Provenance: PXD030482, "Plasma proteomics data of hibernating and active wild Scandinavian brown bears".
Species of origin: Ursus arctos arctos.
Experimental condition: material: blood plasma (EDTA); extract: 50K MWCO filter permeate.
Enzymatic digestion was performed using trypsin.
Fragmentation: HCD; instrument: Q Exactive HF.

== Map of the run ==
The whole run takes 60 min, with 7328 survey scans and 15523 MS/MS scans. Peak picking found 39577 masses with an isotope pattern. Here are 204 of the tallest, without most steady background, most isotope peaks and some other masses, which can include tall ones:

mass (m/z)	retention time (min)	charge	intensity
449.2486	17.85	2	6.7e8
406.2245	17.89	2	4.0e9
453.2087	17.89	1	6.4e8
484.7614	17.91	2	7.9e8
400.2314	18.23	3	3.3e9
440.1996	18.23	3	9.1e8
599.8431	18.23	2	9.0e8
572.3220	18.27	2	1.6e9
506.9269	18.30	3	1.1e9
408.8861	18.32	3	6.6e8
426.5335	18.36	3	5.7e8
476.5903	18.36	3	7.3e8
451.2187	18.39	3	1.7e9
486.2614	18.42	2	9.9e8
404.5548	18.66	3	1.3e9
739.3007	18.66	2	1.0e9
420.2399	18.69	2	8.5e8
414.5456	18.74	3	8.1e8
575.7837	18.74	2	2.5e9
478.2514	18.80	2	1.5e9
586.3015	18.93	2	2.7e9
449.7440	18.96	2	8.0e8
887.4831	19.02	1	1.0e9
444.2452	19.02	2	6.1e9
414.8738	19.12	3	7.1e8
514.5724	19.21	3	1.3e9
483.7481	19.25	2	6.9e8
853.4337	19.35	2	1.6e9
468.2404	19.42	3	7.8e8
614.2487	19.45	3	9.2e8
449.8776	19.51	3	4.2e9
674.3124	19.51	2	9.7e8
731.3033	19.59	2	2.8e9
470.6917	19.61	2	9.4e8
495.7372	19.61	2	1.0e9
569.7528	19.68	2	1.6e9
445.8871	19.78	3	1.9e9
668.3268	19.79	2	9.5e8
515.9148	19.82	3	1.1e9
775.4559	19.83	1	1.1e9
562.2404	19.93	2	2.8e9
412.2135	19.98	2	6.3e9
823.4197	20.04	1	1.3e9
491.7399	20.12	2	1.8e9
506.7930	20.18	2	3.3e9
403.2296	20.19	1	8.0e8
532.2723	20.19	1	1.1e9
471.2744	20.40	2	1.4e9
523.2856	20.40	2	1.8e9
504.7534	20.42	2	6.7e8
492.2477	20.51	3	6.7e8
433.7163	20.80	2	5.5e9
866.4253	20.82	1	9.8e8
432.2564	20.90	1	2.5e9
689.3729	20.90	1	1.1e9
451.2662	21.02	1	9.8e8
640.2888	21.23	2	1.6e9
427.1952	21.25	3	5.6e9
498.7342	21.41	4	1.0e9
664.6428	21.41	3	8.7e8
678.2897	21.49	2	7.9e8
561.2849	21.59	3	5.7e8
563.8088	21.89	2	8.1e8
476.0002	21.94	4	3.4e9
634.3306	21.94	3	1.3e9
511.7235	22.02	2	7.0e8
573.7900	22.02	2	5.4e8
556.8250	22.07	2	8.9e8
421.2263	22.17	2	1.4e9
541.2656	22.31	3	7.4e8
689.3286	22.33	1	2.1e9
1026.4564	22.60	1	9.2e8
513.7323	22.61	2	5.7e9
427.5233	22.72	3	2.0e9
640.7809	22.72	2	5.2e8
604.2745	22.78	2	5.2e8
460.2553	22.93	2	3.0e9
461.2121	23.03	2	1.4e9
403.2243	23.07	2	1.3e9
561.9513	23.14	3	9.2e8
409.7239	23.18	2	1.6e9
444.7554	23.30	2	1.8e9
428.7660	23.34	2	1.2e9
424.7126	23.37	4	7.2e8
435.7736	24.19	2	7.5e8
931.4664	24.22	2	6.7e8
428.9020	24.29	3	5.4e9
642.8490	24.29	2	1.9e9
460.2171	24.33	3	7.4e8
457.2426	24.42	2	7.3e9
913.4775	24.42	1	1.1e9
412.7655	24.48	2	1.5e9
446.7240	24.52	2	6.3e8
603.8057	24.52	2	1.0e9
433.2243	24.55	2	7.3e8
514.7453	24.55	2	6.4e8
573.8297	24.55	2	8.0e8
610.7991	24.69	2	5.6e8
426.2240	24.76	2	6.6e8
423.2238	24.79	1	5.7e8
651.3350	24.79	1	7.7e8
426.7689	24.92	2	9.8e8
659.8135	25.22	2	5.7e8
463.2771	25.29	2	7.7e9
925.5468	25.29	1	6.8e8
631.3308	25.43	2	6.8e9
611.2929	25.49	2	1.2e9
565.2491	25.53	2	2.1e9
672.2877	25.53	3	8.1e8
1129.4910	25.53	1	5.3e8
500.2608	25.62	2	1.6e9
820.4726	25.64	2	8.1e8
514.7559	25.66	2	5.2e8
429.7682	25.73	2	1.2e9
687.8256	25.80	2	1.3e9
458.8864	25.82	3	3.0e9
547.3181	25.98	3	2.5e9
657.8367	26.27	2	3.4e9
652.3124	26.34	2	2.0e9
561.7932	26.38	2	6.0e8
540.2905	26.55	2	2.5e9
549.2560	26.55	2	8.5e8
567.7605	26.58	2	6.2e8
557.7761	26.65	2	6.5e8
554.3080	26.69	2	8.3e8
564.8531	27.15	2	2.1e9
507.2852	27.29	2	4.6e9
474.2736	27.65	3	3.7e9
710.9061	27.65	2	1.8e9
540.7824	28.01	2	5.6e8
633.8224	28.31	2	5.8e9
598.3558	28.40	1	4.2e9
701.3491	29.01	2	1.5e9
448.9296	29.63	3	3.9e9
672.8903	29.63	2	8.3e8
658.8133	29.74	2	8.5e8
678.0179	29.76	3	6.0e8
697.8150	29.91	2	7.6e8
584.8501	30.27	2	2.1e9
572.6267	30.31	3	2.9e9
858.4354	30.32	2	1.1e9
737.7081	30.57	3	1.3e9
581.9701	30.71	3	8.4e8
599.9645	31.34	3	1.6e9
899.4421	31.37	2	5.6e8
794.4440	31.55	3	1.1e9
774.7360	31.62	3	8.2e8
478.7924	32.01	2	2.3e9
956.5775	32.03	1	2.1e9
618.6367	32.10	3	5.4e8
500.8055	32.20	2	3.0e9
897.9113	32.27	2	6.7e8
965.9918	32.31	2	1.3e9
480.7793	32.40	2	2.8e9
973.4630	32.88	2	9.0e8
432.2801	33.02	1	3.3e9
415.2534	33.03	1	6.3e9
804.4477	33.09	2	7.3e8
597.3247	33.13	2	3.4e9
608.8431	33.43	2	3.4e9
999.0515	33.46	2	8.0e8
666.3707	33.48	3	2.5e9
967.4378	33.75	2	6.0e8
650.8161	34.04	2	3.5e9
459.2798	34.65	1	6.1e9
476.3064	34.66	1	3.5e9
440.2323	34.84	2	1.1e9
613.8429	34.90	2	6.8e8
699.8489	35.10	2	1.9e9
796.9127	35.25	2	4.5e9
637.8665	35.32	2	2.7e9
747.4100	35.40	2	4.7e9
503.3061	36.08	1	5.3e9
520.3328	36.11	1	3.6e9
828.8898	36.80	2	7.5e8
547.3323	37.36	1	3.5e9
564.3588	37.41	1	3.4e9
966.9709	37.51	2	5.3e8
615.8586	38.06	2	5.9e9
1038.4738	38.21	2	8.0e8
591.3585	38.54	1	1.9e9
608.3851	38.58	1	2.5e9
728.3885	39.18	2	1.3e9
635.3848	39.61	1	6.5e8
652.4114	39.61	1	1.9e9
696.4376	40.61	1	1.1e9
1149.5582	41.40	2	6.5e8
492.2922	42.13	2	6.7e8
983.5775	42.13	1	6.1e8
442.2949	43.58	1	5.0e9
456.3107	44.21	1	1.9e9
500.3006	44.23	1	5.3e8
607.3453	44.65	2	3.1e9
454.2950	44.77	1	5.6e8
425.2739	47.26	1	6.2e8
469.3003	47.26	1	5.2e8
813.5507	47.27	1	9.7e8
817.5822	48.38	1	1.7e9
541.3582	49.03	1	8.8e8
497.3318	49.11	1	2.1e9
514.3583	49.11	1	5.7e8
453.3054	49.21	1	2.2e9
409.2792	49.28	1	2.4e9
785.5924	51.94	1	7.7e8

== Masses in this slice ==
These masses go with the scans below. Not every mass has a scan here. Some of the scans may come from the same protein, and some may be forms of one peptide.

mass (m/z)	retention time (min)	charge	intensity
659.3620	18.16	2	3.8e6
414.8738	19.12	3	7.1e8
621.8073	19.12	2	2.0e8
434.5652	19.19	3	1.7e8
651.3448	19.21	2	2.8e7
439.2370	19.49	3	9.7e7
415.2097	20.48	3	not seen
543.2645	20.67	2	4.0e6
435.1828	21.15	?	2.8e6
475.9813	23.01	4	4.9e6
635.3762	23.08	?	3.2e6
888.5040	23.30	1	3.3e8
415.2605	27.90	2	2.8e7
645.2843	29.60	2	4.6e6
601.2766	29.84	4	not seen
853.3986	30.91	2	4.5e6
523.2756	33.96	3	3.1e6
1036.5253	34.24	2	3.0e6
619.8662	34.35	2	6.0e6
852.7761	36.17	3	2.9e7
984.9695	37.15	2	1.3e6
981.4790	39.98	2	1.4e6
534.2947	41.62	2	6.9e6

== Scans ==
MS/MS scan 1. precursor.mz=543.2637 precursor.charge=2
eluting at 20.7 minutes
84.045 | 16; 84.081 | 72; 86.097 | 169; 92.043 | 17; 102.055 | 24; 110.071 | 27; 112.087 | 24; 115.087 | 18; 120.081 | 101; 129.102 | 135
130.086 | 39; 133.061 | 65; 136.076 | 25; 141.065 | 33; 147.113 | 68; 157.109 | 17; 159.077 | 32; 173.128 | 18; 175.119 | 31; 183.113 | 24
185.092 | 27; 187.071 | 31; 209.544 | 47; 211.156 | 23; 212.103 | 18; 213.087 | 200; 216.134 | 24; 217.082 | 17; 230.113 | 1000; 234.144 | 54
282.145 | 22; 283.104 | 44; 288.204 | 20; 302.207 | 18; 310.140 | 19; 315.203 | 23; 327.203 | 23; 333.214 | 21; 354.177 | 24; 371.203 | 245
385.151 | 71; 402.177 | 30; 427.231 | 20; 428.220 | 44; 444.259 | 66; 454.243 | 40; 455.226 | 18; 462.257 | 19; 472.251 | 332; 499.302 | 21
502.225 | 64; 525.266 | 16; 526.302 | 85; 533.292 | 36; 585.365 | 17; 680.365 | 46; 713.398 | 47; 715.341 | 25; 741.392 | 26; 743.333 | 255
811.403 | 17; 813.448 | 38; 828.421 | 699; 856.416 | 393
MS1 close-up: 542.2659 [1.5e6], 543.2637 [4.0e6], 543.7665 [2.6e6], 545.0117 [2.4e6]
Peaks accounted for:
230.11	y2
828.42	a8
856.42	b8
743.33	b7
213.09	y2-17
86.10	immonium L/I
133.06	y1
502.23	b4
185.09	int. PS
715.34	a7
102.06	immonium E
112.09	immonium R-17
212.10	y2-18
217.08	b2
84.05	immonium E-18
Plausible peptides:
1) DTERPSGIPN: confident, 99%
Source protein: Ig-like domain-containing protein (A0A452SXG8, Ursus maritimus)

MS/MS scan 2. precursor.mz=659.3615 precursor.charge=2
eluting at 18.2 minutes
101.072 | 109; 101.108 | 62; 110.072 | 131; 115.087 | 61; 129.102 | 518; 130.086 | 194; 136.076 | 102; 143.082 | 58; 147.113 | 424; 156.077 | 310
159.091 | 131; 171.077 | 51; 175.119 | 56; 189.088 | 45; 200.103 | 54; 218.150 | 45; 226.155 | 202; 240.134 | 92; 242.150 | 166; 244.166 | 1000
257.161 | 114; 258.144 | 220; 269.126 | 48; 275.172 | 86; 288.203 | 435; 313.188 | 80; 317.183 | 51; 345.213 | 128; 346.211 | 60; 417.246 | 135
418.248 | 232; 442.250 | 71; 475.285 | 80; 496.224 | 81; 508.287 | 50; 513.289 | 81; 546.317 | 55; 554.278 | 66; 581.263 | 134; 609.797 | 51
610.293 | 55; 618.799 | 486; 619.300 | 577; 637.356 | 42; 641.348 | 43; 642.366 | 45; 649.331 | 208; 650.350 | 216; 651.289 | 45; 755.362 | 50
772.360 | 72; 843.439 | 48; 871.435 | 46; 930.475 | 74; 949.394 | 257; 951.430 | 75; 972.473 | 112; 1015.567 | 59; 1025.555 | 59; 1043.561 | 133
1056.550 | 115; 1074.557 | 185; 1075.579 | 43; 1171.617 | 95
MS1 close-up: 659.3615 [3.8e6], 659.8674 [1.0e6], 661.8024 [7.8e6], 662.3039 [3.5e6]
Peaks accounted for:
129.10	y1-18
147.11	y1
258.14	y2-17
650.35	y5
130.09	y1-17
1043.56	b9
257.16	y2-18
101.07	immonium Q
1171.62	b10
275.17	y2
313.19	b3
101.11	immonium K
1025.56	b9-18
Plausible peptides:
1) (+26.02)-TKGQINDIFQK: unlikely, 35%
Source protein: Angiopoietin like 3 (ANGPTL3, A0A452S9R0, Ursus americanus), if the peptide is right

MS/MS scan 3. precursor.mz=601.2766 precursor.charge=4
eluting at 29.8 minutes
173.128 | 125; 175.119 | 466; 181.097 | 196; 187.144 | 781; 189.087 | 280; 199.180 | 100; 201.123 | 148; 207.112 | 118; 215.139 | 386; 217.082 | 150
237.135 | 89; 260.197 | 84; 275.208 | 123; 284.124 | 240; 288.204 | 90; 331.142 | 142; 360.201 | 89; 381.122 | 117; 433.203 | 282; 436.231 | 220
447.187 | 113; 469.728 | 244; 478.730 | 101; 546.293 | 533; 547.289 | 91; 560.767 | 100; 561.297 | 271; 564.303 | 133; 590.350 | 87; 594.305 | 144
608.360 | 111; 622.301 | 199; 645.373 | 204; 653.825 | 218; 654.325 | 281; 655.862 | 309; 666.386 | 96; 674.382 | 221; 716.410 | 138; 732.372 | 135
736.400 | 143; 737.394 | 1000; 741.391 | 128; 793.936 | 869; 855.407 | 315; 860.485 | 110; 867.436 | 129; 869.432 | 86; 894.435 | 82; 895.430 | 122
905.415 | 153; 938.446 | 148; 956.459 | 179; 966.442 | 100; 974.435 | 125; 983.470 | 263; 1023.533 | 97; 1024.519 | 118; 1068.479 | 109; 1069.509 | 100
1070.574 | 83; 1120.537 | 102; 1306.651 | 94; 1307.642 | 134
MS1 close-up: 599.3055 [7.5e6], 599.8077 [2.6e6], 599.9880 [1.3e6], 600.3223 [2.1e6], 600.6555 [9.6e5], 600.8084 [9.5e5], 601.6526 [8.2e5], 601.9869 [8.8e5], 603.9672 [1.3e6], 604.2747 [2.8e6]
Peaks accounted for:
175.12	y1
855.41	y8
189.09	a2
983.47	y9
436.23	y4
217.08	b2
867.44	y16^2+
1120.54	y10
560.77	y10^2+
966.44	y9-17
Plausible peptides:
1) SEEADHAAAWLTHQGSFQGGFR: probable, 90%
Source protein: Complement C4-A isoform X1 (C4A, A0A8M1H0V4, Ursus maritimus)
Probable co-eluting peptide: KYC(+57.02)GLPGEYWLGNDK (3+, m/z 600.62): y4 433.20, b5 622.30, y6 732.37, y7 895.43, b8 905.42, b9 1068.48

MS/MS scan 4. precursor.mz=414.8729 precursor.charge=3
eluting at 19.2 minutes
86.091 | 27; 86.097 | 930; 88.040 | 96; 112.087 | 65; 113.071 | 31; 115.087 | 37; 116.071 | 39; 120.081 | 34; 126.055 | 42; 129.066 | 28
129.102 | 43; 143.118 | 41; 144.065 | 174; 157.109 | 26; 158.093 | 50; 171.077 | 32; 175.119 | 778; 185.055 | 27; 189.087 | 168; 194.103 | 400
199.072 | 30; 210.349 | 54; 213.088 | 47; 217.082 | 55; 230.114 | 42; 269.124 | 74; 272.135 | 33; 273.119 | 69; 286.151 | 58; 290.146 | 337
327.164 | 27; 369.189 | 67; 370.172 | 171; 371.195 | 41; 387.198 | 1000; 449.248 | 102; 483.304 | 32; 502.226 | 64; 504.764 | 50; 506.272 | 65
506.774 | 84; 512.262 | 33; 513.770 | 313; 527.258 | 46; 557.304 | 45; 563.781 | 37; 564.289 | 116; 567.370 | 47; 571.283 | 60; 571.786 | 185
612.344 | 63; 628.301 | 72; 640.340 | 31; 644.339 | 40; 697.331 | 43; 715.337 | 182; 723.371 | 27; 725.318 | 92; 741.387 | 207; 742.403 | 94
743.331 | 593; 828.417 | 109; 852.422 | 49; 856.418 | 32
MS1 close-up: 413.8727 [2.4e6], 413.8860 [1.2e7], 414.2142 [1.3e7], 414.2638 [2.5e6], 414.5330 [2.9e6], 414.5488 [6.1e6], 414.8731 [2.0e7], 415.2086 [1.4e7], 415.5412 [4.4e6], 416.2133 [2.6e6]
Peaks accounted for:
387.20	y3
86.10	immonium L/I
175.12	y1
743.33	b7
194.10	y3^2+
290.15	y2
513.77	y9^2+
741.39	y7
715.34	a7
370.17	y3-17
189.09	a2
564.29	y10^2+
828.42	a8
449.25	y8^2+
88.04	a1
725.32	b7-18
273.12	y2-17
369.19	y3-18
112.09	immonium R-17
502.23	b4
286.15	int. ER
217.08	b2
504.76	y9-18^2+
158.09	y1-17
213.09	int. PD
557.30	y5
371.20	y7^2+
644.34	y6
272.14	y2-18
856.42	b8
199.07	b2-18
723.37	y7-18
157.11	y1-18
Plausible peptides:
1) DTERPSGIPDR: confident, 99%
Source protein: Ig-like domain-containing protein (A0A452SXG8, Ursus maritimus) (or a close relative)

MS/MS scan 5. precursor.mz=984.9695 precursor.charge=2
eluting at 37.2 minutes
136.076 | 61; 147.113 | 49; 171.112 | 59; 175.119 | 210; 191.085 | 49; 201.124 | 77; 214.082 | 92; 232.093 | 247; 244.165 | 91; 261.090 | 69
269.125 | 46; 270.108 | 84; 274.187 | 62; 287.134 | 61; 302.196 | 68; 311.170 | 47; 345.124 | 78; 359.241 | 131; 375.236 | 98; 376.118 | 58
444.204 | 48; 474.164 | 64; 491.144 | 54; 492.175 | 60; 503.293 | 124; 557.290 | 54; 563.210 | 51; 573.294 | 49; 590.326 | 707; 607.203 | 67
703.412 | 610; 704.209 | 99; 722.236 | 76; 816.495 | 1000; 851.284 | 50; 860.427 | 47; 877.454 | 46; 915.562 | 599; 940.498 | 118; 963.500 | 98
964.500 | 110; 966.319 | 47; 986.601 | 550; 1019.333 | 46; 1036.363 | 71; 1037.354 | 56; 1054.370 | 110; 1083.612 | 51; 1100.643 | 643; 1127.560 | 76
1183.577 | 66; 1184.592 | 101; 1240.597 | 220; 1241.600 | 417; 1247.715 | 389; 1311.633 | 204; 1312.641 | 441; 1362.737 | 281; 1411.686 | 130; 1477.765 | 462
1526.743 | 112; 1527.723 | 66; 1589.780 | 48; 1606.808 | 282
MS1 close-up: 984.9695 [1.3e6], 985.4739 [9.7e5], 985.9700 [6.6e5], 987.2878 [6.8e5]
Peaks accounted for:
816.50	y7
590.33	y5
1100.64	y10
703.41	y6
915.56	y8
986.60	y9
1477.77	y13
1247.72	y11
1606.81	y14
1362.74	y12
232.09	b3
175.12	y1
503.29	y4
1054.37	b10
375.24	y3
214.08	b3-18
345.12	b4-18
201.12	int. LS
722.24	b7
1036.36	b10-18
261.09	int. ME
607.20	b6
474.16	b5-18
274.19	y2
492.18	b5
171.11	int. AV
376.12	int. MED
1037.35	b10-17
491.14	int. MEDD
1083.61	y10-17
851.28	b8-18
573.29	y5-17
1589.78	y14-17
860.43	y15-18^2+
966.32	b9-17
Plausible peptides:
1) SGSMEDDFNAVLLSQTVR: confident, 99%
Source protein: Secreted phosphoprotein 1 (SPP1, A0A452SB87, Ursus americanus)

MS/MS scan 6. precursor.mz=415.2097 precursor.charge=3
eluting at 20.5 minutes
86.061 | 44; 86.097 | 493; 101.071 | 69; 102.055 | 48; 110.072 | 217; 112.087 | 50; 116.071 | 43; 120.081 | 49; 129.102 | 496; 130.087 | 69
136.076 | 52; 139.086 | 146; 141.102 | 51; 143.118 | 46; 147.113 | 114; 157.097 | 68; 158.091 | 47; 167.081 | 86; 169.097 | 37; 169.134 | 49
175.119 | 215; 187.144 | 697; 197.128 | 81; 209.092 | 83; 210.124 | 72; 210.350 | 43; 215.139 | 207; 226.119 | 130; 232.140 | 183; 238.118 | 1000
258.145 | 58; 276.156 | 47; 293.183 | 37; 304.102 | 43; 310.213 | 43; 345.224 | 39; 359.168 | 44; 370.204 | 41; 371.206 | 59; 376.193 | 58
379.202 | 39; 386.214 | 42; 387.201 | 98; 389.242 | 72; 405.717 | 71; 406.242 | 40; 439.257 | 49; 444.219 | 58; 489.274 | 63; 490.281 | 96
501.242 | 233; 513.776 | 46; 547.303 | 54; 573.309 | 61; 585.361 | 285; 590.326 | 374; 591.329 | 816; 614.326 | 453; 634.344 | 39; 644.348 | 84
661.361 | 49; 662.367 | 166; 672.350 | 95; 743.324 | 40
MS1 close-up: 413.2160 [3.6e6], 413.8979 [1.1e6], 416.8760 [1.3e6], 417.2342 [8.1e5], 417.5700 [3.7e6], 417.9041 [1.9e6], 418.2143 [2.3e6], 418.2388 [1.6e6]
Peaks accounted for:
86.10	immonium L/I
175.12	y1
387.20	y3
644.35	y6
112.09	immonium R-17
102.06	immonium E
158.09	y1-17
513.78	y9^2+
743.32	b7
Plausible peptides:
1) DTERPSGIPDR as its M+1 isotope: possible, 40%
Source protein: Ig-like domain-containing protein (A0A452SXG8, Ursus maritimus) (or a close relative), if the peptide is right

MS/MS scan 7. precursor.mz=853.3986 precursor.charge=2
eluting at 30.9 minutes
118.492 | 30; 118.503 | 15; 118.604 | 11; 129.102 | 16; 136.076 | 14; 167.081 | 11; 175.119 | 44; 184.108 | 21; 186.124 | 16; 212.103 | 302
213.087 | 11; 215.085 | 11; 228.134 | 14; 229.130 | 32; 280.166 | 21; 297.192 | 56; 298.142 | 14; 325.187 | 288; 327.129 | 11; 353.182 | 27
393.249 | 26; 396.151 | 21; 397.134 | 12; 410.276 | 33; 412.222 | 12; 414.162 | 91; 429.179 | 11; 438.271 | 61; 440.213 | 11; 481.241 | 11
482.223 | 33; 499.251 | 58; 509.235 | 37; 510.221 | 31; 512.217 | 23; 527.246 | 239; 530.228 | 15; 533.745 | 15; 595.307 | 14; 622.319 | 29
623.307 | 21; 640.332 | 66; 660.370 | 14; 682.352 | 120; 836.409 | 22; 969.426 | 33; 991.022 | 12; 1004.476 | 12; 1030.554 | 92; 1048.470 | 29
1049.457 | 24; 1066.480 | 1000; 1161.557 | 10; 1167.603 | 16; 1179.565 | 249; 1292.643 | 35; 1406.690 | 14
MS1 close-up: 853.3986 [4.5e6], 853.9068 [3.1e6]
Peaks accounted for:
1066.48	y10
212.10	int. PN
325.19	int. PNI
1179.57	y11
527.25	b5
682.35	y6
414.16	b4
640.33	b6
438.27	int. PNII
499.25	a5
175.12	y1
509.24	b5-18
1292.64	y12
969.43	y9
510.22	b5-17
1048.47	y10-18
622.32	b6-18
1049.46	y10-17
184.11	int. PN-28
396.15	b4-18
623.31	b6-17
533.75	y10^2+
228.13	int. NI
1406.69	y13
397.13	b4-17
327.13	int. DPN
213.09	int. DP
440.21	int. DPNI
1161.56	y11-18
Plausible peptides:
1) SDPNIIPDGDFSSSVR: probable, 90%
Source protein: Complement C4-A isoform X1 (C4A, A0A8M1H0V4, Ursus maritimus)

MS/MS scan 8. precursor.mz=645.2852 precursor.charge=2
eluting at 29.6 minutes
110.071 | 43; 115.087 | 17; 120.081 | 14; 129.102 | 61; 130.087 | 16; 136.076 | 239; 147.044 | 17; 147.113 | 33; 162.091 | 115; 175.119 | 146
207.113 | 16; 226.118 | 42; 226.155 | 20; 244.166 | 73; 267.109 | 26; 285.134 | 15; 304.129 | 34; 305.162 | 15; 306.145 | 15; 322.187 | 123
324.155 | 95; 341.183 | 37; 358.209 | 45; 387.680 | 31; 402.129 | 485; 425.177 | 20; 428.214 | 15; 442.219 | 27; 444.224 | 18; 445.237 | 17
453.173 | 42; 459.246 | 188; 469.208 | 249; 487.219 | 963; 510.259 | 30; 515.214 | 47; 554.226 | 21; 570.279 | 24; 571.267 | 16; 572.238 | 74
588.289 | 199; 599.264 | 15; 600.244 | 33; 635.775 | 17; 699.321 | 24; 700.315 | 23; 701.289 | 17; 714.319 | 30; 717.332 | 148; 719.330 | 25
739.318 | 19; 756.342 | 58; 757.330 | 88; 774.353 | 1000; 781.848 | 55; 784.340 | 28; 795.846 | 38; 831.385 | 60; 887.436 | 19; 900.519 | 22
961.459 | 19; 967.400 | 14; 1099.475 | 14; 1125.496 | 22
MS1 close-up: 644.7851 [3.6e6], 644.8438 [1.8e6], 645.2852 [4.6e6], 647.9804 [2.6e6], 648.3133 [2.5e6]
Peaks accounted for: no ion series assigned
Plausible peptides: no confident match

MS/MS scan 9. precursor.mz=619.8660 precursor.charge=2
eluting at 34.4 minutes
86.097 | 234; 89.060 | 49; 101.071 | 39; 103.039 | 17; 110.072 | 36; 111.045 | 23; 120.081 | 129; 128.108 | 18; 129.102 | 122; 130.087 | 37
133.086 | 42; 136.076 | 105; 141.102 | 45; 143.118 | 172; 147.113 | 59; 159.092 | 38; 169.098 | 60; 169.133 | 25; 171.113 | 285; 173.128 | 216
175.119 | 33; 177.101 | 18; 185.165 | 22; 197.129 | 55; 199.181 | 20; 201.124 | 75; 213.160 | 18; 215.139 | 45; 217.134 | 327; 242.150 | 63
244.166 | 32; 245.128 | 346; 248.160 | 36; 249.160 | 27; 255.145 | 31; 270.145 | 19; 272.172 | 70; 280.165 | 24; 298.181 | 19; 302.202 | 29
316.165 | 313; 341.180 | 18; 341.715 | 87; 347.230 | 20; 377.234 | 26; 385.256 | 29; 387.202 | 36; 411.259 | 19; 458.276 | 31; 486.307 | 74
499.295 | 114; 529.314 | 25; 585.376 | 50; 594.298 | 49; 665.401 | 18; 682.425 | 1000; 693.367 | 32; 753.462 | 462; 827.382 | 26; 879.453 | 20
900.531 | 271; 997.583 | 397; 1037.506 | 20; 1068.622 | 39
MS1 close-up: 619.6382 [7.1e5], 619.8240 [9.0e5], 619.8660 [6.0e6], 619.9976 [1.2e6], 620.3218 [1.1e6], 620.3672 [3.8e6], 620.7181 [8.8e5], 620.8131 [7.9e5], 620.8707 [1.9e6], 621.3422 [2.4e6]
Peaks accounted for:
682.43	y6
753.46	y7
997.58	y9
245.13	int. PF
217.13	int. PF-28
316.17	int. APF
171.11	b2
900.53	y8
86.10	immonium L/I
173.13	int. VT-28
143.12	a2
120.08	immonium F
499.30	y9^2+
341.72	y6^2+
201.12	int. VT
486.31	y4
272.17	y2
242.15	b3
169.10	int. AP
197.13	int. PV
585.38	y5
141.10	int. AP-28
215.14	int. TL
1068.62	y10
387.20	int. APFA
175.12	y1
255.15	y2-17
385.26	y3
377.23	y7^2+
169.13	int. PV-28
411.26	int. PVTL
665.40	y6-17
Plausible peptides:
1) GLAPFAPVTLPR: confident, 99%
Source protein: Angiotensinogen (AGT, A0A384BZZ9, Ursus maritimus)

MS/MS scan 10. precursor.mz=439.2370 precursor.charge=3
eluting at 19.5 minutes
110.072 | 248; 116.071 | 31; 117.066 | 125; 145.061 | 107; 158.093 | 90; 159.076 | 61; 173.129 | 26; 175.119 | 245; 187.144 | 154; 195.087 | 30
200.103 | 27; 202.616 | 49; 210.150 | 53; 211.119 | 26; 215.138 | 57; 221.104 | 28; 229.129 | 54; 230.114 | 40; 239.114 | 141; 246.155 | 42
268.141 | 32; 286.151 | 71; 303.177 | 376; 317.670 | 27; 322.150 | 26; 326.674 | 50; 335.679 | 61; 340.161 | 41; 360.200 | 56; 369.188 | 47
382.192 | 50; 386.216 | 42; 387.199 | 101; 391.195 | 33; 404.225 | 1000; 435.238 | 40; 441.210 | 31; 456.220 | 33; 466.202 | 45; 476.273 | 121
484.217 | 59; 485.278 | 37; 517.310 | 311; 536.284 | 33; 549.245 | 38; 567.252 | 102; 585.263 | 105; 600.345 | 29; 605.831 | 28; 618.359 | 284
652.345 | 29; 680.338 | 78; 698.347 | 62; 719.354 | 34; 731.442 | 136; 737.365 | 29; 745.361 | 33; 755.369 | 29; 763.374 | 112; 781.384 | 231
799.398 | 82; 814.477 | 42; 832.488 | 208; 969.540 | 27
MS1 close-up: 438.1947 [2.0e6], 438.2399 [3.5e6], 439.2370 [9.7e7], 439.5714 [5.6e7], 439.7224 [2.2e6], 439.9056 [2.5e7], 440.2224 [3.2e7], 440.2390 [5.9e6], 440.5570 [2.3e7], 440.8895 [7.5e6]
Peaks accounted for: no ion series assigned
Plausible peptides: unidentified

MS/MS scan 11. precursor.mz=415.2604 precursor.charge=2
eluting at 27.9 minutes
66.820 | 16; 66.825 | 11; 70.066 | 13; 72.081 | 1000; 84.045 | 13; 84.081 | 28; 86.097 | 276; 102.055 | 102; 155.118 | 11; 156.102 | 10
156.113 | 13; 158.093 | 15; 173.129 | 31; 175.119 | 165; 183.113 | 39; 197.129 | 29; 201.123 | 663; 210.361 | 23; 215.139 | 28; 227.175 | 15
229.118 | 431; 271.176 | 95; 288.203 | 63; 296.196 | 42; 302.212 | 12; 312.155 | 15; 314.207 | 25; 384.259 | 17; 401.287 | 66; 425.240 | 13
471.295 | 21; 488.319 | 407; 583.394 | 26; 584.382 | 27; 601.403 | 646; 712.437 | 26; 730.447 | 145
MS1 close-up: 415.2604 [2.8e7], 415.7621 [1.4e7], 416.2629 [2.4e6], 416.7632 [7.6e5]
Peaks accounted for:
72.08	immonium V
201.12	a2
601.40	y5
229.12	b2
488.32	y4
86.10	immonium L/I
175.12	y1
730.45	y6
102.06	immonium E
271.18	y2-17
401.29	y3
288.20	y2
584.38	y5-17
583.39	y5-18
712.44	y6-18
314.21	a3
471.30	y4-17
384.26	y3-17
227.18	int. II
158.09	y1-17
84.05	immonium E-18
Plausible peptides:
1) VEISIIR: confident, 99%
Source protein: Complement C4-A isoform X1 (C4A, A0A8M1H0V4, Ursus maritimus)

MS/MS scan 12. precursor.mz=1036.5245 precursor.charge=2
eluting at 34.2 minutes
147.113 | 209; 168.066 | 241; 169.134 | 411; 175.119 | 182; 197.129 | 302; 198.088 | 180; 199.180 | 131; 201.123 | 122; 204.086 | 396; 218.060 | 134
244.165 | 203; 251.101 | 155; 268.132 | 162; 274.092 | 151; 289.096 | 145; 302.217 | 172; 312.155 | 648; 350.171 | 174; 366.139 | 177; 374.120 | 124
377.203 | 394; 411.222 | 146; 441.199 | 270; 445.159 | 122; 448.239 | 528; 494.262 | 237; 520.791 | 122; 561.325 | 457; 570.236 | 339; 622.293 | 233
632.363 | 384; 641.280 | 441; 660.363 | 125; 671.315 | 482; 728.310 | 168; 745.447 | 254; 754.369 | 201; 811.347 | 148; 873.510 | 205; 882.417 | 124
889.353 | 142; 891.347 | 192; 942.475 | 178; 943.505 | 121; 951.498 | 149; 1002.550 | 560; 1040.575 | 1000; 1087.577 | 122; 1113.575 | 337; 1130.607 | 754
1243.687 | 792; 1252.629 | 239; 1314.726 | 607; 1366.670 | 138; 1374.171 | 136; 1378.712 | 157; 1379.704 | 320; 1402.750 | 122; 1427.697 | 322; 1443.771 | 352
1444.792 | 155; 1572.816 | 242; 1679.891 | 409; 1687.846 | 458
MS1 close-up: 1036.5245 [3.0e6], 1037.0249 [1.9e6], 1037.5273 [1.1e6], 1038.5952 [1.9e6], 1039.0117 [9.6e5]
Peaks accounted for:
1243.69	y11
1130.61	y10
312.16	int. PVD
1314.73	y12
1002.55	y9
448.24	y4
1687.85	y15
561.33	y5
641.28	int. PVDEEA
377.20	y3
632.36	y6
1443.77	y13
1113.58	y10-17
441.20	int. PVDE
745.45	y7
1572.82	y14
147.11	y1
873.51	y8
942.48	y17^2+
268.13	b3-18
811.35	b8-18
374.12	int. DEE
445.16	int. DEEA
Plausible peptides:
1) TSPVDEEALQEQLALATEK: confident, 99%
Source protein: a variant or close relative of Angiotensinogen (AGT, A0A384BZZ9, Ursus maritimus)

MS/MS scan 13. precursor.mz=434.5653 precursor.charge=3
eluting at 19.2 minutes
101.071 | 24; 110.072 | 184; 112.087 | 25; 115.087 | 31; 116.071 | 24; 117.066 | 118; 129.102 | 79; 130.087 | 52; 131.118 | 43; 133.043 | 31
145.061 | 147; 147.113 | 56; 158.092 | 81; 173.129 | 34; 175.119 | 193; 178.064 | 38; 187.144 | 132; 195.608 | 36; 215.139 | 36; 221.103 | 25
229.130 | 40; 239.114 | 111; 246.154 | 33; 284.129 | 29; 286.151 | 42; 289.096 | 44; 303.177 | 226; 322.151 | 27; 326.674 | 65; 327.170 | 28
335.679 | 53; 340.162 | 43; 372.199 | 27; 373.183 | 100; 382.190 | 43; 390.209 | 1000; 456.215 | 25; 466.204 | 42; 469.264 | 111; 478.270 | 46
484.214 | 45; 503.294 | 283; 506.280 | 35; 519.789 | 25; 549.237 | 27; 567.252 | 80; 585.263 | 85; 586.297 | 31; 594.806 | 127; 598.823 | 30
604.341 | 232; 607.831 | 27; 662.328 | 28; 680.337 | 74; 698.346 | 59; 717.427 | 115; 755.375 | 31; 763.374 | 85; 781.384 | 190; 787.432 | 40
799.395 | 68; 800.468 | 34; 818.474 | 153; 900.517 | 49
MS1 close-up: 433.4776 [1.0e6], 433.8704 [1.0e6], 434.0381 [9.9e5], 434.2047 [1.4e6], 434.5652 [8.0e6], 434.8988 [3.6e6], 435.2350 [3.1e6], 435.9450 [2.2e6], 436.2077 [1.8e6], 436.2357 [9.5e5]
Peaks accounted for:
390.21	y4
503.29	y5
604.34	y6
303.18	y3
175.12	y1
781.38	b8-18
110.07	immonium H
818.47	y8
145.06	b2
187.14	int. TL-28
117.07	a2
717.43	y7
469.26	y9-18^2+
239.11	int. TH
373.18	y4-17
585.26	b6
158.09	y1-17
567.25	b6-18
680.34	b7-18
799.40	b8
698.35	b7
478.27	y9^2+
484.21	b5
340.16	int. TTH
466.20	b5-18
286.15	y3-17
229.13	y2-17
195.61	y4^2+
215.14	int. TL
800.47	y8-18
246.15	y2
598.82	y12-18^2+
284.13	b6-18^2+
372.20	y4-18
607.83	y12^2+
322.15	int. TTH-18
221.10	int. TH-18
112.09	immonium R-17
519.79	y10-18^2+
Plausible peptides:
1) SGTTHTLTISGAR: confident, 99%
Source protein: a variant or close relative of Ig-like domain-containing protein (A0A452RK16, Ursus americanus)

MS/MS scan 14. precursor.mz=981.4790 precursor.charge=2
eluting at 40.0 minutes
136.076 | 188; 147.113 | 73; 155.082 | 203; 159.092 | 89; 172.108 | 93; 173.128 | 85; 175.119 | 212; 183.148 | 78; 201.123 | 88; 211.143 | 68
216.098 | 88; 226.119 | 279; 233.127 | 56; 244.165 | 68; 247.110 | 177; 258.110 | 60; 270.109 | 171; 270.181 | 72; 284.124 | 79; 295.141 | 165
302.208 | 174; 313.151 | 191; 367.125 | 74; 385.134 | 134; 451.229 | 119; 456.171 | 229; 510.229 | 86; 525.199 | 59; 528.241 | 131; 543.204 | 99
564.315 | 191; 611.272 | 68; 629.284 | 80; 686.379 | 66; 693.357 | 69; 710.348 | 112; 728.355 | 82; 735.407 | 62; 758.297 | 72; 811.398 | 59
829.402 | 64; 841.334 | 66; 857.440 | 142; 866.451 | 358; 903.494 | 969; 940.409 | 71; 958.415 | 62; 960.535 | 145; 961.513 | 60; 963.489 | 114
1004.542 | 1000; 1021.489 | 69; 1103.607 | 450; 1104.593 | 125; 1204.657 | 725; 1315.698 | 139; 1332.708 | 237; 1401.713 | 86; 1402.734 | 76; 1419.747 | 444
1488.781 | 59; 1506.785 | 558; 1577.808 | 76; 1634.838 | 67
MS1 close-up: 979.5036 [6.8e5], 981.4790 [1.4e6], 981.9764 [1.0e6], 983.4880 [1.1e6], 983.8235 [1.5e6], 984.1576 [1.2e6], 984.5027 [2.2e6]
Peaks accounted for:
1004.54	y8
903.49	y7
1204.66	y10
1506.79	y13
1103.61	y9
1419.75	y12
866.45	y16^2+
226.12	int. PGA
1332.71	y11
456.17	b5
175.12	y1
155.08	int. PG
313.15	int. PGAS
564.32	y4
270.11	int. DPG
857.44	y16-18^2+
1315.70	y11-17
385.13	b4
528.24	int. PGASSQ
451.23	y3
543.20	b6
201.12	int. TV
216.10	int. SQ
173.13	int. TV-28
183.15	int. PL-28
1577.81	y14
1402.73	y12-17
367.13	b4-18
758.30	b8
940.41	b10-18
693.36	y5
211.14	int. PL
1634.84	y15
841.33	b9-18
958.42	b10
525.20	b6-18
1488.78	y13-18
Plausible peptides:
1) DDPGASSQTVTPLELFER: confident, 99%
Source protein: Complement C4-A isoform X1 (C4A, A0A8M1H0V4, Ursus maritimus)

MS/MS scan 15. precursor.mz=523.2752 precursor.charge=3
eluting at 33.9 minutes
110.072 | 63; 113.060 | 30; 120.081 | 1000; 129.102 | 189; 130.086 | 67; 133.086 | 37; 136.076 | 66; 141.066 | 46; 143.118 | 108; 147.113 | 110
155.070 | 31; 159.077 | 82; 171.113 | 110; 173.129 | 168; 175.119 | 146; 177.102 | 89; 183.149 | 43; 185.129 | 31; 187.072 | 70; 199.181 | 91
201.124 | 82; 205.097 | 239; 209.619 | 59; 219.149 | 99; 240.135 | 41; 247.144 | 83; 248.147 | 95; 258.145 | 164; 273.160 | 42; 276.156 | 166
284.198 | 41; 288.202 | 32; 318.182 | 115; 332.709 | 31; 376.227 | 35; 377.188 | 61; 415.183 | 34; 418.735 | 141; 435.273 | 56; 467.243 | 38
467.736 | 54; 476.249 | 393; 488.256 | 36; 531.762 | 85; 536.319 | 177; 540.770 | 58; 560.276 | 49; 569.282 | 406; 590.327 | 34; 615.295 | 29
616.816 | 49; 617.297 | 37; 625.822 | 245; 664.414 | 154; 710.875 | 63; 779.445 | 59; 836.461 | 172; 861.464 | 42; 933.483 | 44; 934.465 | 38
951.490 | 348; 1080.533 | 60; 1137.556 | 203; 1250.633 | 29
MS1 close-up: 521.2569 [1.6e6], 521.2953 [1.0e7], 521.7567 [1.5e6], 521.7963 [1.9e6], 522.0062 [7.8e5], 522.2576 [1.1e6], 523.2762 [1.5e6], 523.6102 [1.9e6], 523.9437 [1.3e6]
Peaks accounted for:
120.08	immonium F
569.28	y10^2+
476.25	y8^2+
951.49	y8
625.82	y11^2+
205.10	b2
1137.56	y10
536.32	y4
836.46	y7
664.41	y5
175.12	y1
418.74	y7^2+
318.18	b3
171.11	int. GL
143.12	int. GL-28
177.10	a2
531.76	y9-18^2+
159.08	int. GE-28
187.07	int. GE
710.88	y13^2+
1080.53	y9
779.45	y6
540.77	y9^2+
435.27	y3
467.74	y8-17^2+
616.82	y11-18^2+
560.28	y10-18^2+
933.48	y8-18
284.20	int. GLL
467.24	y8-18^2+
934.47	y8-17
415.18	int. LGEN(+0.98)
288.20	y2
332.71	y5^2+
1250.63	y11
Plausible peptides:
1) FGLLGEN(+0.98)GDKTFLR: confident, 99%
Source protein: Complement C4-A isoform X1 (C4A, A0A8M1H0V4, Ursus maritimus)

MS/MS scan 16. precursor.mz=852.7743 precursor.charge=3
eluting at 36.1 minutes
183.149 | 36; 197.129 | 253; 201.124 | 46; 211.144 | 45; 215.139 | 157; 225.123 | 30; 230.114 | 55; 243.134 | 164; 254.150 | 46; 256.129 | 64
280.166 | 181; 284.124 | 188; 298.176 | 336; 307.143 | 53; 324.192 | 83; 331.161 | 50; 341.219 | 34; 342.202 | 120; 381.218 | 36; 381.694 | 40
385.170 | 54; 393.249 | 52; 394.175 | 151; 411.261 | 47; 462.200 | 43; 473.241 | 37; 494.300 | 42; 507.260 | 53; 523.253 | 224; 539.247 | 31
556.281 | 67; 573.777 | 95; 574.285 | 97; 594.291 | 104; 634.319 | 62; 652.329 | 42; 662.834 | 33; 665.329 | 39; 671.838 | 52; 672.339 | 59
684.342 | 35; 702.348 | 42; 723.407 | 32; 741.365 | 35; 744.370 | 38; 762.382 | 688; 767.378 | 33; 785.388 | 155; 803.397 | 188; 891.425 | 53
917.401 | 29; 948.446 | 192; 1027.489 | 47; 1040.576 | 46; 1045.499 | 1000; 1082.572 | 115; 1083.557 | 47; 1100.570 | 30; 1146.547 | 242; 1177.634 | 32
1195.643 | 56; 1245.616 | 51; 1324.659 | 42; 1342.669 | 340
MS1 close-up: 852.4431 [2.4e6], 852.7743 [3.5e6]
Peaks accounted for: no ion series assigned
Plausible peptides: no reliable match

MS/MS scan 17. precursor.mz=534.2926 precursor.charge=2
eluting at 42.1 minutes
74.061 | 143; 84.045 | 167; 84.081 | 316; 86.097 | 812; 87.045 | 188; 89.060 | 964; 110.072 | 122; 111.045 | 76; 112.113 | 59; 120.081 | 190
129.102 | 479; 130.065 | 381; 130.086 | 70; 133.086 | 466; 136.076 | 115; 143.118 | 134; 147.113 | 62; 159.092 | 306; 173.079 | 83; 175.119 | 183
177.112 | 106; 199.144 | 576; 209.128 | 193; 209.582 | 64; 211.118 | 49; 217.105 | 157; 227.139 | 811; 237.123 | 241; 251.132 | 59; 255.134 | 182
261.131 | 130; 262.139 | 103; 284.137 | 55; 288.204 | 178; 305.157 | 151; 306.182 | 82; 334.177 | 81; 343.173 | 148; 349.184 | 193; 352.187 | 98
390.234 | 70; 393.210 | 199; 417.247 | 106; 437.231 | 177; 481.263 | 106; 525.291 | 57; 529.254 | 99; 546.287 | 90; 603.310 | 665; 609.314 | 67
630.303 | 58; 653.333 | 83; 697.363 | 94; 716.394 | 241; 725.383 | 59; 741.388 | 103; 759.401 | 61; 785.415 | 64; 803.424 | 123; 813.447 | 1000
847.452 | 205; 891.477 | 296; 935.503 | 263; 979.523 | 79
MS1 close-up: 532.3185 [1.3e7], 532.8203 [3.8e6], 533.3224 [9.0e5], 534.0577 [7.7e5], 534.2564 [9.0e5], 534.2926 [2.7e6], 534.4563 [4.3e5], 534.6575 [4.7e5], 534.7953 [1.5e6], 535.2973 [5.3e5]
Peaks accounted for:
813.45	y7
86.10	immonium L/I
227.14	a2
603.31	y5
716.39	y6
237.12	b2-18
175.12	y1
255.13	b2
84.05	immonium E-18
352.19	b3
334.18	b3-18
Plausible peptides:
1) (+26.02)-VEPLEEVAR: likely, 80%
Source protein: Zinc finger protein 646 (ZNF646, A0A452QXQ5, Ursus americanus), if the peptide is right

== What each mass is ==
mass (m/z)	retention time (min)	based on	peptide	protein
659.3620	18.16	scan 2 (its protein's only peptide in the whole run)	(+26.02)-TKGQINDIFQK (only a guess)	ANGPTL3, if the peptide is right (rests on one peptide)
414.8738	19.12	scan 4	DTERPSGIPDR	Ig-like domain-containing protein (A0A452SXG8) (or a close relative)
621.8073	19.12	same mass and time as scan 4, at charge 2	DTERPSGIPDR	Ig-like domain-containing protein (A0A452SXG8) (or a close relative)
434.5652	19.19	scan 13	SGTTHTLTISGAR	a variant or close relative of Ig-like domain-containing protein (A0A452RK16)
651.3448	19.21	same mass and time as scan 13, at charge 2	SGTTHTLTISGAR	a variant or close relative of Ig-like domain-containing protein (A0A452RK16)
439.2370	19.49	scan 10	unknown	-
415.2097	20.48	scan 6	DTERPSGIPDR as its M+1 isotope (only a guess)	Ig-like domain-containing protein (A0A452SXG8) (or a close relative), if the peptide is right
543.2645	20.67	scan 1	DTERPSGIPN	Ig-like domain-containing protein (A0A452SXG8)
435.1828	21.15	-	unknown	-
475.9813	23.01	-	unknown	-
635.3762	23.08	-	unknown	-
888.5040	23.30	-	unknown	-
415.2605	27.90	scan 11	VEISIIR	C4A
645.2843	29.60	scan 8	unknown	-
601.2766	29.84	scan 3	SEEADHAAAWLTHQGSFQGGFR	C4A
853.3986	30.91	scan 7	SDPNIIPDGDFSSSVR	C4A
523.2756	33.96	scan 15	FGLLGEN(+0.98)GDKTFLR	C4A
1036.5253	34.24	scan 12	TSPVDEEALQEQLALATEK	a variant or close relative of AGT
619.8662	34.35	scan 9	GLAPFAPVTLPR	AGT
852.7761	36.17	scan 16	unknown	-
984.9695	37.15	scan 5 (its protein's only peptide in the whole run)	SGSMEDDFNAVLLSQTVR	SPP1 (rests on one peptide)
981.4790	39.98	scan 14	DDPGASSQTVTPLELFER	C4A
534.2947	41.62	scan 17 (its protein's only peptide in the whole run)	(+26.02)-VEPLEEVAR (uncertain)	ZNF646, if the peptide is right (rests on one peptide)

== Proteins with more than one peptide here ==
- Scans 1 and 4: 2 peptides of Ig-like domain-containing protein (A0A452SXG8, Ursus maritimus). These scans cover residues 69-79 of its 194 residues. 1 of the peptides could also come from a close relative. Scan 6 may belong here too.
- Scans 3, 7, 11, 14 and 15: 5 peptides of Complement C4-A isoform X1 (C4A, A0A8M1H0V4, Ursus maritimus). These scans cover residues 283-296, 962-977, 1166-1172, 1277-1298 and 1427-1444 of its 1742 residues.
- Scans 9 and 12: 2 peptides of Angiotensinogen (AGT, A0A384BZZ9, Ursus maritimus) or of its close relatives.